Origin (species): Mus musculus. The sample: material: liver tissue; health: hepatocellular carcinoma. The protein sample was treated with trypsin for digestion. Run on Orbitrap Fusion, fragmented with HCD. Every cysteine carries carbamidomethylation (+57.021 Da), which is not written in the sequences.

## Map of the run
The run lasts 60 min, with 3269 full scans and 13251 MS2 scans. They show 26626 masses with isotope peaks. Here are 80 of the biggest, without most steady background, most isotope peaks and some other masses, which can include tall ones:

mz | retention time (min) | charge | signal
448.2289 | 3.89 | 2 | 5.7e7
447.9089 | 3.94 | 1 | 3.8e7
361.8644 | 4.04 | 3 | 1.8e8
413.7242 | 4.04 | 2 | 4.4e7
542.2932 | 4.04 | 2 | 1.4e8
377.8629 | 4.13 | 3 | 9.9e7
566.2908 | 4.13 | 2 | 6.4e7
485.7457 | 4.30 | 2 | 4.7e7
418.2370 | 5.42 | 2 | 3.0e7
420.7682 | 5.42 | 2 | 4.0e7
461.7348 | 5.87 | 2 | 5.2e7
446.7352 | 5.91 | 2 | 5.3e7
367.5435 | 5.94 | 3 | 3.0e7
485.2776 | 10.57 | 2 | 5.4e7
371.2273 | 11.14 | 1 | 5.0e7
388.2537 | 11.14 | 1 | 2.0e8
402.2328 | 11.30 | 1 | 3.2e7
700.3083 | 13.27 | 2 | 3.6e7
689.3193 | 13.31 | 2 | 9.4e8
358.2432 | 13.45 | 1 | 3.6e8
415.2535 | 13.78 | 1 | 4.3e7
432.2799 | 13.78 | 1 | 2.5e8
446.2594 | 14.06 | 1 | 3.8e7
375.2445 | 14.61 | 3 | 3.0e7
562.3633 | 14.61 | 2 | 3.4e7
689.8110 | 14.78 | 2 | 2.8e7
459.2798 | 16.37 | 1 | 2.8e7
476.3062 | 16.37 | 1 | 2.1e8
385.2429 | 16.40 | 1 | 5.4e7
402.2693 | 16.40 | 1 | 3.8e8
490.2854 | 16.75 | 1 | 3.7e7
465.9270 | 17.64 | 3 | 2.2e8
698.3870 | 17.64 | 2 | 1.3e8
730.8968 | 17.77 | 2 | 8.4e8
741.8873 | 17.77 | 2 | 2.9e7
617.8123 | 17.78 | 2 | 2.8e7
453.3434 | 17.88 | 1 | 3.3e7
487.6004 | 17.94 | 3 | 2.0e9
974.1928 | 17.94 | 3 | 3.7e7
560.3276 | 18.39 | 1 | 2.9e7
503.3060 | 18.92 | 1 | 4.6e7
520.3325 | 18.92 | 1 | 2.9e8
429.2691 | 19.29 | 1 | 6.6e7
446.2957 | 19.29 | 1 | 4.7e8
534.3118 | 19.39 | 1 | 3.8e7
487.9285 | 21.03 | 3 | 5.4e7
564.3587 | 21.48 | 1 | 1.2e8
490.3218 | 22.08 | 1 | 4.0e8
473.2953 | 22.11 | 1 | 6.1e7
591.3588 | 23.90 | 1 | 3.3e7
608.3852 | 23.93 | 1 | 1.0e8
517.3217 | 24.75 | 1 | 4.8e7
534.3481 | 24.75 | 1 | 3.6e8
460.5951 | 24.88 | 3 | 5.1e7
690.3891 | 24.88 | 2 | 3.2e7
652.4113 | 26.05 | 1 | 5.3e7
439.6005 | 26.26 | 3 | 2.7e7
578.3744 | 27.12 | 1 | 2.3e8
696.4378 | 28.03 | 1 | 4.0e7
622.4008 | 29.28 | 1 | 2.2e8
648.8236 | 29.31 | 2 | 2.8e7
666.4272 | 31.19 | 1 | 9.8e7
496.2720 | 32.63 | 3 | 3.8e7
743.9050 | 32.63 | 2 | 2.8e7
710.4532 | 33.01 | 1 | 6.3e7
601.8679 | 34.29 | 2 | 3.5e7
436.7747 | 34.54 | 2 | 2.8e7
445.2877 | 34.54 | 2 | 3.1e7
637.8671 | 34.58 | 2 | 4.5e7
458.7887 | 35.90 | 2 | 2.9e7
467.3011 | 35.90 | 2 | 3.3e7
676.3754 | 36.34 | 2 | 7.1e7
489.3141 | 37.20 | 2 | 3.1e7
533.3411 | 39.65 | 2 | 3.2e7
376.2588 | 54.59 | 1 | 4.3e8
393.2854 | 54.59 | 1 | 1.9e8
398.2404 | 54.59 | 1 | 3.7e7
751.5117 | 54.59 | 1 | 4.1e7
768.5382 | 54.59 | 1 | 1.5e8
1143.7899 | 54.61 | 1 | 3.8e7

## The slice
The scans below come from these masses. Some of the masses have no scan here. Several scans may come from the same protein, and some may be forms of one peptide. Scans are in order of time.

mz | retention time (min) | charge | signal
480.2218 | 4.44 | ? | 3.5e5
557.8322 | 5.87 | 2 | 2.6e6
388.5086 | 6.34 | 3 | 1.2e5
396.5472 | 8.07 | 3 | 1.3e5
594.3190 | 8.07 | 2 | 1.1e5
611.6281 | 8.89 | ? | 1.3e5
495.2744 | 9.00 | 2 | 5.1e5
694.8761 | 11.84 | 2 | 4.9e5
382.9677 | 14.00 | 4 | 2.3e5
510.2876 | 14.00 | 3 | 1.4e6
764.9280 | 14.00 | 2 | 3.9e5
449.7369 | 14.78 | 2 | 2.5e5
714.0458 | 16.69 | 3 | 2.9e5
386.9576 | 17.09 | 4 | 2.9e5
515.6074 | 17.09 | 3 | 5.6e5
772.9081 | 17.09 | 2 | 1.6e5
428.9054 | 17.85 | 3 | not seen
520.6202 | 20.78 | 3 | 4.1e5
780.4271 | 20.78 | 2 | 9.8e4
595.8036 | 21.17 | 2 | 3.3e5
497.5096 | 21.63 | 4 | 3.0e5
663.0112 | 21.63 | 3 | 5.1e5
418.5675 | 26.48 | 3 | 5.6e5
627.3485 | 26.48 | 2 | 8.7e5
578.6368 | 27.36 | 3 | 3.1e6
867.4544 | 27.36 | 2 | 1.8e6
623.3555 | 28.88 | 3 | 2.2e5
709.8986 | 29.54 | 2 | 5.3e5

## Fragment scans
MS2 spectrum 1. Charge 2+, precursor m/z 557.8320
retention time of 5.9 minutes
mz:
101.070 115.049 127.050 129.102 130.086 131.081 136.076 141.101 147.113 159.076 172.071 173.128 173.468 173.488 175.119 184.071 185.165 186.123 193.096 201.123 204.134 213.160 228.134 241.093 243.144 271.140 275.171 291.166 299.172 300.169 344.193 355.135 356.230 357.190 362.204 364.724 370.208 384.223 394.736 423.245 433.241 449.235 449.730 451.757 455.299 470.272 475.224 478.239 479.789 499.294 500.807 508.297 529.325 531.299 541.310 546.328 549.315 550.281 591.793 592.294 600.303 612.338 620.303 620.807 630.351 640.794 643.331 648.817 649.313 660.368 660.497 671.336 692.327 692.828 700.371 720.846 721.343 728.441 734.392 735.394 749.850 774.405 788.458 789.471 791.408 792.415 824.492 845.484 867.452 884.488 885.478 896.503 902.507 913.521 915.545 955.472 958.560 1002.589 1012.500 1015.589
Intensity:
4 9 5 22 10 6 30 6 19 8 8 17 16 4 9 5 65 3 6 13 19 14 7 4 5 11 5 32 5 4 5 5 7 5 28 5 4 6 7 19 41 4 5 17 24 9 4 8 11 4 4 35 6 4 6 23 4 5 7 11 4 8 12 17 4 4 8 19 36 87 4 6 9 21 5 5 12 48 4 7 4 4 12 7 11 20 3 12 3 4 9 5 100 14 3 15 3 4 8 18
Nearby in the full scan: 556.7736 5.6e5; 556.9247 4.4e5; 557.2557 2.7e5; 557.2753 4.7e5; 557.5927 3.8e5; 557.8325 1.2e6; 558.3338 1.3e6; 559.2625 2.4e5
Call: VLK[GG]NIAASGK (confidence 0.99)
Fragment annotation: 147.113 (y1), 204.134 (y2), 291.166 (y3), 362.204 (y4), 433.241 (y5), 546.328 (y6), 660.368 (y7), 902.507 (y8), 451.757 (y8^2), 1015.589 (y9), 508.297 (y9^2), 213.160 (b2), 455.299 (b3), 824.492 (b7), 129.102 (y1-H2O), 130.086 (y1-NH3), 186.123 (y2-H2O), 344.193 (y4-H2O), 884.488 (y8-H2O), 885.478 (y8-NH3), 499.294 (y9-H2O^2), 185.165 (a2), 549.315 (parent-NH3^2), 131.081 (AS-CO internal), 159.076 (AS internal), 228.134 (NI internal), 299.172 (NIA internal), 356.230 (LK[GG] internal), 357.190 (K[GG]N internal), 370.208 (NIAA internal), 470.272 (LK[GG]N internal), 541.310 (K[GG]NIA internal)

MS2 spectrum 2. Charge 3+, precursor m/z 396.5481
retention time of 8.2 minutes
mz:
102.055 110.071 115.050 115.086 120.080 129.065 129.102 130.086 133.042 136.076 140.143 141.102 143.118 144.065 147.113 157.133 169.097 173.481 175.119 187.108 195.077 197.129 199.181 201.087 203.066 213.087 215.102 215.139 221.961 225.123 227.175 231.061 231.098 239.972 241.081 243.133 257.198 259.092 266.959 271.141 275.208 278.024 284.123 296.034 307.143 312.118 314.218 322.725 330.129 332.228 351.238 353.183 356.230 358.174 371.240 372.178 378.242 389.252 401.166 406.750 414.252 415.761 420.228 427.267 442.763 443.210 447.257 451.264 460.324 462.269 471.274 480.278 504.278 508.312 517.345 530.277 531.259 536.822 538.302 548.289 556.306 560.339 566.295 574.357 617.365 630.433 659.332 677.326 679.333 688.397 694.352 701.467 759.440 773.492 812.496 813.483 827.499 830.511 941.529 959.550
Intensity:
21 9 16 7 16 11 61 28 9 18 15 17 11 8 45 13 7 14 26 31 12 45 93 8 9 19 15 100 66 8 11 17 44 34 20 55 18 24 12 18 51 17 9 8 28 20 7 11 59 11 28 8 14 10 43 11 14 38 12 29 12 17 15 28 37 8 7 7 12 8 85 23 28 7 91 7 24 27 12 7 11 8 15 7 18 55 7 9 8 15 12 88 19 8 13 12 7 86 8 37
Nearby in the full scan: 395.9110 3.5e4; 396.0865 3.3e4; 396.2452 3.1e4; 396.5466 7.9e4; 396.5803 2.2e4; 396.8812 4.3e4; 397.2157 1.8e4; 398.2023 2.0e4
Call: VDDVAALDK[GG]K (confidence 0.90)
Fragment annotation: 147.113 (y1), 389.252 (y2), 504.278 (y3), 617.365 (y4), 688.397 (y5), 759.440 (y6), 215.102 (b2), 330.129 (b3), 129.102 (y1-H2O), 130.086 (y1-NH3), 371.240 (y2-H2O), 312.118 (b3-H2O), 187.108 (a2)

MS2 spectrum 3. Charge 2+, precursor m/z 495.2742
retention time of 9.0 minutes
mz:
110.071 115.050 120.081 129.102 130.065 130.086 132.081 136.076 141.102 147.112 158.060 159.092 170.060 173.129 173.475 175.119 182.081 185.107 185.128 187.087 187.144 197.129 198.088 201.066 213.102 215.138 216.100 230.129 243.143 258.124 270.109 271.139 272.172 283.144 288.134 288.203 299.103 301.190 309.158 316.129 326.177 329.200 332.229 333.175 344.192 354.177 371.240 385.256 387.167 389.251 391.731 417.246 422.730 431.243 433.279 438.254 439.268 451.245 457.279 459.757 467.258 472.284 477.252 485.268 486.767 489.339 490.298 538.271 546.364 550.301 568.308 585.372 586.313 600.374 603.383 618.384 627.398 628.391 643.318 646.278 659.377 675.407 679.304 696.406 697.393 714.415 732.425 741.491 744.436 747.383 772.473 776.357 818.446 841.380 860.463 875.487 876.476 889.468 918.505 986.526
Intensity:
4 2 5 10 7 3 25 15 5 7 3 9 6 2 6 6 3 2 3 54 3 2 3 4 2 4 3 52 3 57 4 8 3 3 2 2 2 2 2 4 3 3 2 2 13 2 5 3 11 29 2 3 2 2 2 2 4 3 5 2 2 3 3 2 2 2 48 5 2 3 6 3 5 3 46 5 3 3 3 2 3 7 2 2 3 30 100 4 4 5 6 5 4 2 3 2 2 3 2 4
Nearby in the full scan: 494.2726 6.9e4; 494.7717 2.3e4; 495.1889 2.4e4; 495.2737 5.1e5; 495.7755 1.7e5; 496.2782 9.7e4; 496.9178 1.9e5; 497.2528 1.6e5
Call: AWEITK[GG]K (confidence 0.99)
Fragment annotation: 147.112 (y1), 389.251 (y2), 490.298 (y3), 603.383 (y4), 732.425 (y5), 918.505 (y6), 459.757 (y6^2), 258.124 (b2), 387.167 (b3), 129.102 (y1-H2O), 130.086 (y1-NH3), 371.240 (y2-H2O), 472.284 (y3-H2O), 585.372 (y4-H2O), 714.415 (y5-H2O), 451.245 (y6-NH3^2), 230.129 (a2), 187.144 (IT-CO internal), 197.129 (IT-H2O internal), 215.138 (IT internal), 288.134 (WE-CO internal), 316.129 (WE internal), 344.192 (TK[GG] internal), 439.268 (ITK[GG]-H2O internal), 457.279 (ITK[GG] internal), 159.092 (imm(W))

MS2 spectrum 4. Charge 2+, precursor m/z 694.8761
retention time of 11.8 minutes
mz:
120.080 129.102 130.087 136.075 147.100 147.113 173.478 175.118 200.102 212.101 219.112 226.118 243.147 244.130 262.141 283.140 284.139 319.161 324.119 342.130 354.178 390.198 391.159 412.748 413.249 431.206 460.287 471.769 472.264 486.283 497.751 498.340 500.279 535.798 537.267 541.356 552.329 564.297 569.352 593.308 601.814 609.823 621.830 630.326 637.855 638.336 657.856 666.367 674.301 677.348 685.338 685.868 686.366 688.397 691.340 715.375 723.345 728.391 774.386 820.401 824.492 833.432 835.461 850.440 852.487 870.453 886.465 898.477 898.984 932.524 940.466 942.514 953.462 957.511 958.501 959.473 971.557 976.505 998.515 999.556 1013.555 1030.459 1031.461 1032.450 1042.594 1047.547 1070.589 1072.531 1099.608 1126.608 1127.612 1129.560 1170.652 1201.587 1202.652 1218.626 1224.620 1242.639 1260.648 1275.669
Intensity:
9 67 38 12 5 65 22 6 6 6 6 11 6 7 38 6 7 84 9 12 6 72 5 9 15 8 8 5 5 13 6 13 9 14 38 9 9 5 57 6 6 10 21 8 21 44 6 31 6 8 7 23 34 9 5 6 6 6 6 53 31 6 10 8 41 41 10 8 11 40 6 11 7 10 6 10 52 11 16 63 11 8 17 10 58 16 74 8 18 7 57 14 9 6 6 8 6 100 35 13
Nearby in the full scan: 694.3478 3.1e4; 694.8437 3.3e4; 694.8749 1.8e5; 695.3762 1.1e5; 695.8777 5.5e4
Call: unknown

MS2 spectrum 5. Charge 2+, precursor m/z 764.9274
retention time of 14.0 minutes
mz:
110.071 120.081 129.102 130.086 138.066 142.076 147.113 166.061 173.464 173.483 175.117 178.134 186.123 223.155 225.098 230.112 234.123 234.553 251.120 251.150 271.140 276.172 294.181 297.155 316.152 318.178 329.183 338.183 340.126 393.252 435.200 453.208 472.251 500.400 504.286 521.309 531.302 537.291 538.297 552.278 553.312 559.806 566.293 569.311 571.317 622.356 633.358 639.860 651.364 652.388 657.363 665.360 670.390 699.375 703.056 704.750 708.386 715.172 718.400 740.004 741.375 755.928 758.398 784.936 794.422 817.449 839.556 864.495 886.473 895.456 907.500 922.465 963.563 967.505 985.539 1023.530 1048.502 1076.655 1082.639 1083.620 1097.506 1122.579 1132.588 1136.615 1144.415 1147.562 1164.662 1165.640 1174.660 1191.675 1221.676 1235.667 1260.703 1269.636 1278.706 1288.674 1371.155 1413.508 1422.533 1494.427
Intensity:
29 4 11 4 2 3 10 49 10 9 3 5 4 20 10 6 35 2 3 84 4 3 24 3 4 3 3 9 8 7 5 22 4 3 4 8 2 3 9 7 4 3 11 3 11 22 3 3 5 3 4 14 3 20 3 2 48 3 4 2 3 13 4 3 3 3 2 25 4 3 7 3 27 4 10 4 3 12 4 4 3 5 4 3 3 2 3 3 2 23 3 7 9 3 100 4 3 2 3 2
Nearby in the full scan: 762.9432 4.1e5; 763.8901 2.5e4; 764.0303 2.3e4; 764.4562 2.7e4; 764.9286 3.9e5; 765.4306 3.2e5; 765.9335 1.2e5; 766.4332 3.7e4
Call: IHSDIVK[GG]TQVFK (confidence 0.99)
Fragment annotation: 147.113 (y1), 294.181 (y2), 393.252 (y3), 521.309 (y4), 622.356 (y5), 864.495 (y6), 963.563 (y7), 1076.655 (y8), 1191.675 (y9), 1278.706 (y10), 639.860 (y10^2), 708.386 (y11^2), 251.150 (b2), 338.183 (b3), 453.208 (b4), 566.293 (b5), 665.360 (b6), 907.500 (b7), 1136.615 (b9), 1235.667 (b10), 129.102 (y1-H2O), 130.086 (y1-NH3), 276.172 (y2-H2O), 504.286 (y4-NH3), 1260.703 (y10-H2O), 699.375 (y11-H2O^2), 435.200 (b4-H2O), 559.806 (b9-H2O^2), 223.155 (a2), 538.297 (a5), 755.928 (parent-H2O^2), 225.098 (HS internal), 230.112 (TQ internal), 316.152 (SDI internal), 329.183 (TQV internal), 340.126 (HSD internal), 472.251 (K[GG]TQ internal), 571.317 (VK[GG]TQ internal), 110.071 (imm(H)), 120.081 (imm(F))

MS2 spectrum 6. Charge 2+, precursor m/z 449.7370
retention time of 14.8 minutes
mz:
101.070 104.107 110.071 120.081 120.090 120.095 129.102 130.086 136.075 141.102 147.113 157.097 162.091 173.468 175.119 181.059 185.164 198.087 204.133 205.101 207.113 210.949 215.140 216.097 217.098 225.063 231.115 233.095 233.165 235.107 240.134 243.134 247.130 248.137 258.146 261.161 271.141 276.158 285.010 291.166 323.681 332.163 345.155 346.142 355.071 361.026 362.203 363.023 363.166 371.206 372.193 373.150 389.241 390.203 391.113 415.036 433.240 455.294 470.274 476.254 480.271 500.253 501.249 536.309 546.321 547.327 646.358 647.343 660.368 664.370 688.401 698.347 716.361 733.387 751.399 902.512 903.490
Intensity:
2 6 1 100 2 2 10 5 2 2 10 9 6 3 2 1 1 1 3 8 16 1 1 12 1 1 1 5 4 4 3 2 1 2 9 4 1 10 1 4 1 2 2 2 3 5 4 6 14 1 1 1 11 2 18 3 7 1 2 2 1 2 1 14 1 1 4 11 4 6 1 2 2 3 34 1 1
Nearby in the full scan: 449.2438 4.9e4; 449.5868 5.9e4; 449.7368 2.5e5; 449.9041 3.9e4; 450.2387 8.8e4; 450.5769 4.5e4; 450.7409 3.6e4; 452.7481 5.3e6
Call: FSQFLEK (confidence 0.99)
Fragment annotation: 147.113 (y1), 276.158 (y2), 389.241 (y3), 536.309 (y4), 664.370 (y5), 751.399 (y6), 235.107 (b2), 363.166 (b3), 129.102 (y1-H2O), 130.086 (y1-NH3), 258.146 (y2-H2O), 646.358 (y5-H2O), 647.343 (y5-NH3), 323.681 (y5-H2O^2), 733.387 (y6-H2O), 217.098 (b2-H2O), 345.155 (b3-H2O), 346.142 (b3-NH3), 207.113 (a2), 198.087 (SQ-H2O internal), 215.140 (LE-CO internal), 216.097 (SQ internal), 233.165 (FL-CO internal), 243.134 (LE internal), 261.161 (FL internal), 372.193 (FLE-H2O internal), 390.203 (FLE internal), 476.254 (SQFL internal), 101.070 (imm(Q)), 120.081 (imm(F))

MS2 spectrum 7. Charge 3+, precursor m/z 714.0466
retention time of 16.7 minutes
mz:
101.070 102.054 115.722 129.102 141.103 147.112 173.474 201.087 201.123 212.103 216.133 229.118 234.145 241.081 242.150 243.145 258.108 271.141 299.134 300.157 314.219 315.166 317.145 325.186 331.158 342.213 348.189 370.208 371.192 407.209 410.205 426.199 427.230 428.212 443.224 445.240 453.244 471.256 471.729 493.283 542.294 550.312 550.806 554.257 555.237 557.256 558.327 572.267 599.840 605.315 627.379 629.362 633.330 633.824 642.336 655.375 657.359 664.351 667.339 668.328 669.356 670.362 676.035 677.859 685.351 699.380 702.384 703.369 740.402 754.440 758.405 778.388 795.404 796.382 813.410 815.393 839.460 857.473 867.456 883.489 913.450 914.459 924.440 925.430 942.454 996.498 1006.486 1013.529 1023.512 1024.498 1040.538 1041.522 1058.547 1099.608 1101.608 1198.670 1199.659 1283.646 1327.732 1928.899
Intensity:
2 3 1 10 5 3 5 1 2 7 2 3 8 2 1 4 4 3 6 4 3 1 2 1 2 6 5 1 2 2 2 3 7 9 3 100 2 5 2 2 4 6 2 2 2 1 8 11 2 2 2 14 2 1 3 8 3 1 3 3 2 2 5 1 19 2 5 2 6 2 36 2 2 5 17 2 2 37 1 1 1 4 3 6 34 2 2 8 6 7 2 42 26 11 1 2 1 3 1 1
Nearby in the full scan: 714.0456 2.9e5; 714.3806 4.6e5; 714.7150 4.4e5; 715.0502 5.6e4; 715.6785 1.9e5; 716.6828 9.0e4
Call: KGEQELQEVK[GG]VEAIPNSK (confidence 0.99)
Fragment annotation: 147.112 (y1), 234.145 (y2), 348.189 (y3), 445.240 (y4), 558.327 (y5), 629.362 (y6), 758.405 (y7), 857.473 (y8), 1099.608 (y9), 550.312 (y9^2), 1198.670 (y10), 599.840 (y10^2), 1327.732 (y11), 315.166 (b3), 443.224 (b4), 572.267 (b5), 685.351 (b6), 813.410 (b7), 407.209 (b7^2), 942.454 (b8), 471.729 (b8^2), 1041.522 (b9), 642.336 (b10^2), 129.102 (y1-H2O), 216.133 (y2-H2O), 331.158 (y3-NH3), 427.230 (y4-H2O), 428.212 (y4-NH3), 371.192 (y7-NH3^2), 839.460 (y8-H2O), 426.199 (b4-NH3), 554.257 (b5-H2O), 555.237 (b5-NH3), 667.339 (b6-H2O), 668.328 (b6-NH3), 795.404 (b7-H2O), 796.382 (b7-NH3), 924.440 (b8-H2O), 925.430 (b8-NH3), 1023.512 (b9-H2O), 1024.498 (b9-NH3), 633.330 (b10-H2O^2), 633.824 (b10-NH3^2), 657.359 (a6), 914.459 (a8), 1013.529 (a9), 201.087 (EA internal), 201.123 (EV-CO internal), 212.103 (PN internal), 229.118 (EV internal), 242.150 (LQ internal), 258.108 (EQ internal), 299.134 (PNS internal), 300.157 (VEA internal), 314.219 (VK[GG]-CO internal), 325.186 (IPN internal), 342.213 (VK[GG] internal), 453.244 (EVK[GG]-H2O internal), 471.256 (EVK[GG] internal), 542.294 (K[GG]VEA internal), 101.070 (imm(Q)), 102.054 (imm(E))

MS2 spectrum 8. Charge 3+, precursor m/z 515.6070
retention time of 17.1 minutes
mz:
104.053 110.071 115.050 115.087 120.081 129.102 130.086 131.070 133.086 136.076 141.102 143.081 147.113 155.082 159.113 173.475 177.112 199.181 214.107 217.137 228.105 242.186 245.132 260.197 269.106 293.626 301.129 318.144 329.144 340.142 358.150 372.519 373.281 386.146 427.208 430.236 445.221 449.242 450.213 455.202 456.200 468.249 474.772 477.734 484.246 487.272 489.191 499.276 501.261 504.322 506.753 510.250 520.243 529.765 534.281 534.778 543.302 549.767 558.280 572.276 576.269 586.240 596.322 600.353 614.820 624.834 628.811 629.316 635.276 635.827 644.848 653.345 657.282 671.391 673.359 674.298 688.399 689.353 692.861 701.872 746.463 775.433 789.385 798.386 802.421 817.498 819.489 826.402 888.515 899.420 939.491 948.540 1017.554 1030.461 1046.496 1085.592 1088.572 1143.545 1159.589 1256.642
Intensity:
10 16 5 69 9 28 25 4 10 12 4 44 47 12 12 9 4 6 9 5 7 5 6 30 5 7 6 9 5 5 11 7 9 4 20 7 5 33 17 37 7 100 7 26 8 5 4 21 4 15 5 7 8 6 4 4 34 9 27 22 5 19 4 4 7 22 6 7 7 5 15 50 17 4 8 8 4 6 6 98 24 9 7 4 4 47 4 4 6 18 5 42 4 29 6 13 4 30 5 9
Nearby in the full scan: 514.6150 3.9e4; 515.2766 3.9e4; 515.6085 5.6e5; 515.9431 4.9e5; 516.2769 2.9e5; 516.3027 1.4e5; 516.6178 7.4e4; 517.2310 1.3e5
Call: AAPGYHMAK[GG]MIIK (confidence 0.99)
Fragment annotation: 147.113 (y1), 260.197 (y2), 373.281 (y3), 504.322 (y4), 746.463 (y5), 817.498 (y6), 948.540 (y7), 474.772 (y7^2), 1085.592 (y8), 543.302 (y8^2), 624.834 (y9^2), 653.345 (y10^2), 701.872 (y11^2), 468.249 (y11^3), 143.081 (b2), 129.102 (y1-H2O), 130.086 (y1-NH3), 242.186 (y2-H2O), 115.087 (a2), 155.082 (PG internal), 217.137 (MI-CO internal), 245.132 (MI internal), 269.106 (HM internal), 301.129 (YH internal), 318.144 (PGY internal), 340.142 (HMA internal), 358.150 (GYH internal), 445.221 (MAK[GG] internal), 455.202 (PGYH internal), 487.272 (K[GG]MI internal), 489.191 (GYHM internal), 600.353 (K[GG]MII internal), 657.282 (PGYHMA internal), 104.053 (imm(M)), 110.071 (imm(H)), 136.076 (imm(Y))

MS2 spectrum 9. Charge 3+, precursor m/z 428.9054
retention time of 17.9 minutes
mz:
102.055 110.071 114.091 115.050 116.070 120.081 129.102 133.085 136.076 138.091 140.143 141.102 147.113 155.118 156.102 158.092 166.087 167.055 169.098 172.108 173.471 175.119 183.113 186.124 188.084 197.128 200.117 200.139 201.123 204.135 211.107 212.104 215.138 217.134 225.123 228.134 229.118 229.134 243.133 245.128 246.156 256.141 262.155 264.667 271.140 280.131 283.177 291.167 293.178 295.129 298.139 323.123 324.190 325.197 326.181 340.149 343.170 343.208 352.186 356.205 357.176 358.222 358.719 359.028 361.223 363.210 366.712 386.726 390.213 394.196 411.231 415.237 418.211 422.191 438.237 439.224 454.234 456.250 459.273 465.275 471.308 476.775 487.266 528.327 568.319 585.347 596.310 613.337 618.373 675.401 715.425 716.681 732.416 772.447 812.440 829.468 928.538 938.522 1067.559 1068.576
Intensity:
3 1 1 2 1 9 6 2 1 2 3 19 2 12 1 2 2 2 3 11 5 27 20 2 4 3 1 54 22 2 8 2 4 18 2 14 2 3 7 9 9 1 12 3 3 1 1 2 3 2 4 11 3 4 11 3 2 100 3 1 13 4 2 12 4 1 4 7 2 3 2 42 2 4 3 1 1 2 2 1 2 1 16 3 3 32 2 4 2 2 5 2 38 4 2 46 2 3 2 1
Call: NIEVPFK[GG]PAR (confidence 0.99)
Fragment annotation: 175.119 (y1), 246.156 (y2), 343.208 (y3), 172.108 (y3^2), 585.347 (y4), 293.178 (y4^2), 732.416 (y5), 366.712 (y5^2), 829.468 (y6), 415.237 (y6^2), 928.538 (y7), 228.134 (b2), 357.176 (b3), 456.250 (b4), 158.092 (y1-NH3), 325.197 (y3-H2O), 326.181 (y3-NH3), 568.319 (y4-NH3), 812.440 (y6-NH3), 211.107 (b2-NH3), 340.149 (b3-NH3), 438.237 (b4-H2O), 200.139 (a2), 141.102 (PA-CO internal), 169.098 (PA internal), 197.128 (VP internal), 201.123 (EV-CO internal), 215.138 (IE-CO internal), 217.134 (PF-CO internal), 225.123 (IE-H2O internal), 229.118 (EV internal), 243.133 (IE internal), 245.128 (PF internal), 390.213 (FK[GG] internal), 487.266 (PFK[GG] internal), 102.055 (imm(E)), 120.081 (imm(F))

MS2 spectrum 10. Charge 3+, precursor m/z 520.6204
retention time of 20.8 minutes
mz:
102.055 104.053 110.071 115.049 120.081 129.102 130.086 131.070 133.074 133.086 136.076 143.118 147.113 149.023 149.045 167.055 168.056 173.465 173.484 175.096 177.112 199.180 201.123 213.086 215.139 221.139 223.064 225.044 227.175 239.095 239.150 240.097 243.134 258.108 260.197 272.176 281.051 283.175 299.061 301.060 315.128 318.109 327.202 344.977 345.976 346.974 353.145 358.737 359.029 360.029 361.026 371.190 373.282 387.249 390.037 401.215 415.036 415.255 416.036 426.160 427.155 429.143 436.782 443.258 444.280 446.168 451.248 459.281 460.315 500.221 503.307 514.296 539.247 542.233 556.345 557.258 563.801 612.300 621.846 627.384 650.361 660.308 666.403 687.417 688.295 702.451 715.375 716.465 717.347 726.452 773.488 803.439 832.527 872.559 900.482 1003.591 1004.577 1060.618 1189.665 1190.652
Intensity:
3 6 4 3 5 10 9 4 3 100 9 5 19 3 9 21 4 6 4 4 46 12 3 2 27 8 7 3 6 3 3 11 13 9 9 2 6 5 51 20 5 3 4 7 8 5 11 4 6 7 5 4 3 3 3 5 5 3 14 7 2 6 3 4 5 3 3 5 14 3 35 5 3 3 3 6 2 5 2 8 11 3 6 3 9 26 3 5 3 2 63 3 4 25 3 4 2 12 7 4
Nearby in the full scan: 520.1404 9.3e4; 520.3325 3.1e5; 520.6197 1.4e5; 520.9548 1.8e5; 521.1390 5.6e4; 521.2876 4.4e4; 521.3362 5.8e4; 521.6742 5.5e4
Call: LEQEGMVAK[GG]SLIK (confidence 0.99)
Fragment annotation: 147.113 (y1), 260.197 (y2), 373.282 (y3), 460.315 (y4), 702.451 (y5), 773.488 (y6), 387.249 (y6^2), 872.559 (y7), 436.782 (y7^2), 1003.591 (y8), 1060.618 (y9), 1189.665 (y10), 243.134 (b2), 371.190 (b3), 557.258 (b5), 688.295 (b6), 129.102 (y1-H2O), 130.086 (y1-NH3), 650.361 (y11-H2O^2), 715.375 (y12-NH3^2), 539.247 (b5-H2O), 215.139 (a2), 315.128 (QEG internal), 318.109 (EGM internal), 401.215 (AK[GG]S internal), 443.258 (K[GG]SL internal), 446.168 (QEGM internal), 514.296 (AK[GG]SL internal), 556.345 (K[GG]SLI internal), 102.055 (imm(E)), 104.053 (imm(M))

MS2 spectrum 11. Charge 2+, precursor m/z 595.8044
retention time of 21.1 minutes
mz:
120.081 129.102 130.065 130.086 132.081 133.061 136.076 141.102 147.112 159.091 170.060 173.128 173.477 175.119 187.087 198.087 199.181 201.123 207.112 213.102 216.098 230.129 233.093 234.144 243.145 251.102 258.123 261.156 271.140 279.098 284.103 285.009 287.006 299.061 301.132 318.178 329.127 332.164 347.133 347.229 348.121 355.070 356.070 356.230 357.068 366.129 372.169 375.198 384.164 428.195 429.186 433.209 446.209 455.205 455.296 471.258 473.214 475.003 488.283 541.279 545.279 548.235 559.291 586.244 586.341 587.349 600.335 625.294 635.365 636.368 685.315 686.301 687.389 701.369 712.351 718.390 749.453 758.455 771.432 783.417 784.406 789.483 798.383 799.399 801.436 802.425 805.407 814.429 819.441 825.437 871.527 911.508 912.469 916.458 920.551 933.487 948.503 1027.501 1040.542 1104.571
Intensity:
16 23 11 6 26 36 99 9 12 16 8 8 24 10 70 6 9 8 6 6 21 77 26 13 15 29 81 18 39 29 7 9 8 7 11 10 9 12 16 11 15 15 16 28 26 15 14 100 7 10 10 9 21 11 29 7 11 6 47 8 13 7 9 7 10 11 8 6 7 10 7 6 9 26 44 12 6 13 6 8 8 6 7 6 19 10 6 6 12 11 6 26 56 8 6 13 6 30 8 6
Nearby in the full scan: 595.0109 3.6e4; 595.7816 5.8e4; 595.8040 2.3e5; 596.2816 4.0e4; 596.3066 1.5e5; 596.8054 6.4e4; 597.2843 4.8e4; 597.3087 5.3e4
Call: AWNTMVLK[GG]N (confidence 0.99)
Fragment annotation: 133.061 (y1), 375.198 (y2), 488.283 (y3), 587.349 (y4), 718.390 (y5), 819.441 (y6), 933.487 (y7), 258.123 (b2), 372.169 (b3), 473.214 (b4), 471.258 (y3-NH3), 701.369 (y5-NH3), 916.458 (y7-NH3), 455.205 (b4-H2O), 586.244 (b5-H2O), 685.315 (b6-H2O), 686.301 (b6-NH3), 1040.542 (b8-H2O), 230.129 (a2), 332.164 (TMV internal), 446.209 (NTMV internal), 455.296 (VLK[GG] internal), 586.341 (MVLK[GG] internal), 159.091 (imm(W))

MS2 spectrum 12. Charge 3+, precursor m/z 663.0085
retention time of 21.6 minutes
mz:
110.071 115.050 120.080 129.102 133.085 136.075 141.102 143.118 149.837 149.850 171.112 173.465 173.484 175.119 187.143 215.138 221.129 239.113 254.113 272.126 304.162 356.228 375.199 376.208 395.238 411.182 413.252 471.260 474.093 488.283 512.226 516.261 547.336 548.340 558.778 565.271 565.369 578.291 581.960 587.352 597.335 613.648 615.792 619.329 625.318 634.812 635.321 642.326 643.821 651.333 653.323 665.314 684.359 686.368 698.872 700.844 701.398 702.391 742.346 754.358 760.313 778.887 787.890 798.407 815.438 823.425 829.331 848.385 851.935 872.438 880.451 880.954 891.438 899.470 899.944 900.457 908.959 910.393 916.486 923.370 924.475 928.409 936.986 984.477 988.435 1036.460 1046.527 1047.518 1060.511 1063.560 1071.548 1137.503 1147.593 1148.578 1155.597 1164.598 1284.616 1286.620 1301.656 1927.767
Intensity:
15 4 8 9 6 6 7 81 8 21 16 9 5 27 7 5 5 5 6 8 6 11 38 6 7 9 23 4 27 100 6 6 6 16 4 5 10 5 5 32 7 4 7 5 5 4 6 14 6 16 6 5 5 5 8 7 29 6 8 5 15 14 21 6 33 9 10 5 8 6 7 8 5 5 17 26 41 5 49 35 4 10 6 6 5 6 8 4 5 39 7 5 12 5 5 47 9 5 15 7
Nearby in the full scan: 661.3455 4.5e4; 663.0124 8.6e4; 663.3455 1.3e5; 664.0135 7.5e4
Call: GLK[GG]CLHTFTNNVIAER (confidence 0.99)
Fragment annotation: 175.119 (y1), 304.162 (y2), 375.199 (y3), 488.283 (y4), 587.352 (y5), 701.398 (y6), 815.438 (y7), 916.486 (y8), 1063.560 (y9), 1164.598 (y10), 1301.656 (y11), 651.333 (y11^2), 787.890 (y13^2), 908.959 (y14^2), 171.112 (b2), 413.252 (b3), 686.368 (b5), 823.425 (b6), 924.475 (b7), 1071.548 (b8), 1286.620 (b10), 643.821 (b10^2), 700.844 (b11^2), 471.260 (y4-NH3), 684.359 (y6-NH3), 798.407 (y7-NH3), 899.470 (y8-NH3), 1046.527 (y9-NH3), 642.326 (y11-H2O^2), 698.872 (y12-H2O^2), 778.887 (y13-H2O^2), 899.944 (y14-H2O^2), 900.457 (y14-NH3^2), 395.238 (b3-H2O), 578.291 (b9-NH3^2), 634.812 (b10-H2O^2), 143.118 (a2), 239.113 (HT internal), 356.228 (LK[GG] internal), 411.182 (CLH internal), 512.226 (CLHT internal), 516.261 (LK[GG]C internal), 653.323 (K[GG]CLH internal), 110.071 (imm(H)), 120.080 (imm(F))

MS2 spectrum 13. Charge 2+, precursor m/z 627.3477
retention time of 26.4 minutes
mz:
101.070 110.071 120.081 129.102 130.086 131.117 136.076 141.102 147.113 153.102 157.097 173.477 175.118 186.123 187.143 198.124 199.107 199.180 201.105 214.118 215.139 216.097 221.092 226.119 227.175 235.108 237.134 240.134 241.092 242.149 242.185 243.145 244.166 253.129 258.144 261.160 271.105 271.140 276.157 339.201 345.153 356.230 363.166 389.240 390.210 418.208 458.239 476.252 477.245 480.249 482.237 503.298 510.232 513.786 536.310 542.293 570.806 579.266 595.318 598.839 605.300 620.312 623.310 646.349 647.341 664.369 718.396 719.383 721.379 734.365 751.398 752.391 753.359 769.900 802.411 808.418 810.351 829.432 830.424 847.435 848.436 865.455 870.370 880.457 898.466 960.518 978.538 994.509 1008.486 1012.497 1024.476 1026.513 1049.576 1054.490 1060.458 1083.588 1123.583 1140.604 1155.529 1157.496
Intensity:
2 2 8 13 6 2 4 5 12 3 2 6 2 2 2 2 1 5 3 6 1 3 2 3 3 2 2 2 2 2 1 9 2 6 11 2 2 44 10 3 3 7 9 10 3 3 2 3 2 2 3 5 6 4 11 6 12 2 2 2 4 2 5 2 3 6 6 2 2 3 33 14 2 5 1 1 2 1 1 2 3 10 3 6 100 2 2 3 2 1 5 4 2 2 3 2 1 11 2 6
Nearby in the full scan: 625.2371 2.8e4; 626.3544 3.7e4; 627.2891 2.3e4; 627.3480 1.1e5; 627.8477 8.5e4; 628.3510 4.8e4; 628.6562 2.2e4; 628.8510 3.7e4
Relative to scan 6, this peptide measures about 355.22 Da heavier. The peaks in common include that scan's y1, y2, y3, y4, y5 and y6.
Call: LK[GG]FSQFLEK (confidence 0.99)
Fragment annotation: 147.113 (y1), 276.157 (y2), 389.240 (y3), 536.310 (y4), 664.369 (y5), 751.398 (y6), 898.466 (y7), 1140.604 (y8), 570.806 (y8^2), 356.230 (b2), 503.298 (b3), 865.455 (b6), 978.538 (b7), 129.102 (y1-H2O), 130.086 (y1-NH3), 258.144 (y2-H2O), 646.349 (y5-H2O), 647.341 (y5-NH3), 734.365 (y6-NH3), 880.457 (y7-H2O), 1123.583 (y8-NH3), 339.201 (b2-NH3), 848.436 (b6-NH3), 216.097 (SQ internal), 235.108 (FS internal), 261.160 (FL internal), 345.153 (FSQ-H2O internal), 363.166 (FSQ internal), 476.252 (SQFL internal), 477.245 (K[GG]FS internal), 510.232 (FSQF internal), 605.300 (K[GG]FSQ internal), 101.070 (imm(Q)), 120.081 (imm(F))

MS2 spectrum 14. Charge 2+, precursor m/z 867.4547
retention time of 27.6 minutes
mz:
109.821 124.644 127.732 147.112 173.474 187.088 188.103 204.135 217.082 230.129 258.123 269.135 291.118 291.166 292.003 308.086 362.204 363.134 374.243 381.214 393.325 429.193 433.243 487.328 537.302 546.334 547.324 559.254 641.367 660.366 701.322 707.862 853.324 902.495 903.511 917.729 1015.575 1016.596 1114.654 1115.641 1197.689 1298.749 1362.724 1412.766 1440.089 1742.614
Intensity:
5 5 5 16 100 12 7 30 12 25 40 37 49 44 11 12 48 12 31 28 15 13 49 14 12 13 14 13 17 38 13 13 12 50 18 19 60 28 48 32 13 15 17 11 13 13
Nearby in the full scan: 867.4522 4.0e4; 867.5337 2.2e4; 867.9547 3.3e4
Compared with scan 1, the neutral mass is about 619.25 Da heavier. Recurring here: that scan's y2, y3, y4, y5, y6, y7, y8 and y9.
Call: AWNTM[Oxidation]VLK[GG]NIAASGK (confidence 0.99)
Fragment annotation: 147.112 (y1), 204.135 (y2), 291.166 (y3), 362.204 (y4), 433.243 (y5), 546.334 (y6), 660.366 (y7), 902.495 (y8), 1015.575 (y9), 1114.654 (y10), 1362.724 (y12), 258.123 (b2), 1197.689 (y11-CH4SO), 230.129 (a2), 363.134 (NTM[Oxidation] internal)

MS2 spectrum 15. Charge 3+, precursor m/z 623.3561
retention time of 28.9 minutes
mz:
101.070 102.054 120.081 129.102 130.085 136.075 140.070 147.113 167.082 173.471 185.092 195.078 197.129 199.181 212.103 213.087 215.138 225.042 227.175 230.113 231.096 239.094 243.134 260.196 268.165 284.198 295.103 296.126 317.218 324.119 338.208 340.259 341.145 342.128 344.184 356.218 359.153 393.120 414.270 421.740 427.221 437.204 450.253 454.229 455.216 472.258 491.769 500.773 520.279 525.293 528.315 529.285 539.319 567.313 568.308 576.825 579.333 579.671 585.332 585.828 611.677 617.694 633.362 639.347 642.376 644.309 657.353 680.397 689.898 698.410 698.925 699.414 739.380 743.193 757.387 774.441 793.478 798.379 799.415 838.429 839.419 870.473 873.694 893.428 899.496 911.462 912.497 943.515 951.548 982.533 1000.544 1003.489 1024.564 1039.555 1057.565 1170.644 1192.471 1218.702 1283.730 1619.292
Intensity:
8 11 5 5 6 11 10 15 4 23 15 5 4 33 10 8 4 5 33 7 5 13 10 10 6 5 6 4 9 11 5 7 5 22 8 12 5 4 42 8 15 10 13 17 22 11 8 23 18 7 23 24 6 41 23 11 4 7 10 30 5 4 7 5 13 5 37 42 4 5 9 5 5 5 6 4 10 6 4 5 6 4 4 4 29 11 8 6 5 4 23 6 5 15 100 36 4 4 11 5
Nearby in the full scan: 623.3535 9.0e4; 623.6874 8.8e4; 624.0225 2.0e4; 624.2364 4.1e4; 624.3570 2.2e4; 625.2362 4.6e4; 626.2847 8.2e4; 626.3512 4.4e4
Call: QTELLLLGTK[GG]ENPGLK (confidence 0.99)
Fragment annotation: 147.113 (y1), 260.196 (y2), 317.218 (y3), 414.270 (y4), 528.315 (y5), 657.353 (y6), 899.496 (y7), 450.253 (y7^2), 1000.544 (y8), 500.773 (y8^2), 1057.565 (y9), 529.285 (y9^2), 1170.644 (y10), 585.828 (y10^2), 1283.730 (y11), 642.376 (y11^2), 230.113 (b2), 359.153 (b3), 585.332 (b5), 698.410 (b6), 129.102 (y1-H2O), 130.085 (y1-NH3), 639.347 (y6-H2O), 982.533 (y8-H2O), 491.769 (y8-H2O^2), 1039.555 (y9-H2O), 520.279 (y9-H2O^2), 576.825 (y10-H2O^2), 633.362 (y11-H2O^2), 689.898 (y12-H2O^2), 212.103 (b2-H2O), 213.087 (b2-NH3), 341.145 (b3-H2O), 342.128 (b3-NH3), 454.229 (b4-H2O), 455.216 (b4-NH3), 567.313 (b5-H2O), 680.397 (b6-H2O), 793.478 (b7-H2O), 951.548 (b9-H2O), 101.070 (a1), 199.181 (LL-CO internal), 215.138 (EL-CO internal), 227.175 (LL internal), 231.096 (TE internal), 243.134 (EL internal), 268.165 (PGL internal), 284.198 (LLG internal), 338.208 (ELL-H2O internal), 340.259 (LLL internal), 344.184 (TEL internal), 356.218 (ELL internal), 102.054 (imm(E))

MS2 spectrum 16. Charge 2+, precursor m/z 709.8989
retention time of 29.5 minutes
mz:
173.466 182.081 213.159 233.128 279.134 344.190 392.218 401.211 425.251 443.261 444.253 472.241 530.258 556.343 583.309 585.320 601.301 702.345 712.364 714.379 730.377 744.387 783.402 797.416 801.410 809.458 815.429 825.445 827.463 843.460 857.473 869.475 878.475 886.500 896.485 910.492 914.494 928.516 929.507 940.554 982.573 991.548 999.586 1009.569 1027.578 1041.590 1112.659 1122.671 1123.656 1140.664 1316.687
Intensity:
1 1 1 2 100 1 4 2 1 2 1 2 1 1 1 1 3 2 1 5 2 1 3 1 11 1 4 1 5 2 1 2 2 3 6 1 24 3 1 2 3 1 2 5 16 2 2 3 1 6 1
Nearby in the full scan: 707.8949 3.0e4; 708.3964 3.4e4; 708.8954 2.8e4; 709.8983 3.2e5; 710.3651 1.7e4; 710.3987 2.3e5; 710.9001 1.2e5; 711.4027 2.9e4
Call: VTK[GG]GTEAIIIPY (confidence 0.99)
Fragment annotation: 182.081 (y1), 279.134 (y2), 392.218 (y3), 443.261 (b3), 730.377 (b6), 801.410 (b7), 401.211 (b7^2), 914.494 (b8), 1027.578 (b9), 1140.664 (b10), 425.251 (b3-H2O), 712.364 (b6-H2O), 783.402 (b7-H2O), 896.485 (b8-H2O), 1009.569 (b9-H2O), 886.500 (a8), 999.586 (a9), 530.258 (K[GG]GTE internal)

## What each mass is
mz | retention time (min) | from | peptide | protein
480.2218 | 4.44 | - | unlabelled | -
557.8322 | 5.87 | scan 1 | VLK[GG]NIAASGK | Pygl
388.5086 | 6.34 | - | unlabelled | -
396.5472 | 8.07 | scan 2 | VDDVAALDK[GG]K | Pygl
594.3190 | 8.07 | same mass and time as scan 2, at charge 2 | VDDVAALDK[GG]K | Pygl
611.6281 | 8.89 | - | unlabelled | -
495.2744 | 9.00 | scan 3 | AWEITK[GG]K | Pygl (or a close relative)
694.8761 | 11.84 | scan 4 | unlabelled | -
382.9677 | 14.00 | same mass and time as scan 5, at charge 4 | IHSDIVK[GG]TQVFK | Pygl
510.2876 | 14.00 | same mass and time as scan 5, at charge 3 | IHSDIVK[GG]TQVFK | Pygl
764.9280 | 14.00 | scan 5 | IHSDIVK[GG]TQVFK | Pygl
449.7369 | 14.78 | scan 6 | FSQFLEK | Pygl
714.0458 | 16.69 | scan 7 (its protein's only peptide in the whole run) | KGEQELQEVK[GG]VEAIPNSK | Slc1a4 (rests on one peptide)
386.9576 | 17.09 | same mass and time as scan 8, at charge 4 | AAPGYHMAK[GG]MIIK | Pygl (or a close relative)
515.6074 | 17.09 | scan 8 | AAPGYHMAK[GG]MIIK | Pygl (or a close relative)
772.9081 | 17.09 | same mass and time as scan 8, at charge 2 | AAPGYHMAK[GG]MIIK | Pygl (or a close relative)
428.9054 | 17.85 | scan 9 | NIEVPFK[GG]PAR | Aco1
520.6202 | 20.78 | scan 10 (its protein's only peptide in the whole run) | LEQEGMVAK[GG]SLIK | Parp4 (rests on one peptide)
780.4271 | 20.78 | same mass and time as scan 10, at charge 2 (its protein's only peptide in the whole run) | LEQEGMVAK[GG]SLIK | Parp4 (rests on one peptide)
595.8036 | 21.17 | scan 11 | AWNTMVLK[GG]N | Pygl
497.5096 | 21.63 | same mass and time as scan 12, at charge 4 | GLK[GG]CLHTFTNNVIAER | Cyp4v2
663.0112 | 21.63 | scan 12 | GLK[GG]CLHTFTNNVIAER | Cyp4v2
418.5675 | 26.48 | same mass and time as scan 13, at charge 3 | LK[GG]FSQFLEK | Pygl
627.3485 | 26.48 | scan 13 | LK[GG]FSQFLEK | Pygl
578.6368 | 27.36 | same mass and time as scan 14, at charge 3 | AWNTM[Oxidation]VLK[GG]NIAASGK | Pygl
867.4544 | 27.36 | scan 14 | AWNTM[Oxidation]VLK[GG]NIAASGK | Pygl
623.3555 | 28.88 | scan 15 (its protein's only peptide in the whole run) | QTELLLLGTK[GG]ENPGLK | Pipox (rests on one peptide)
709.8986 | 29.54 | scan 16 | VTK[GG]GTEAIIIPY | Cyp4v2

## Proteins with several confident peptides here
- Scans 1, 2, 3, 5, 6, 8, 11, 13 and 14: 9 peptides of Glycogen phosphorylase, liver form (Pygl, Q9ET01). These scans cover residues 365-371, 459-470, 544-552, 610-622, 716-725 and 797-811 of its 850 residues. 2 of the peptides could also come from a close relative.
- Scans 12 and 16: 2 peptides of Cytochrome P450 4V2 (Cyp4v2, Q9DBW0). These scans cover residues 257-272 and 413-424 of its 525 residues.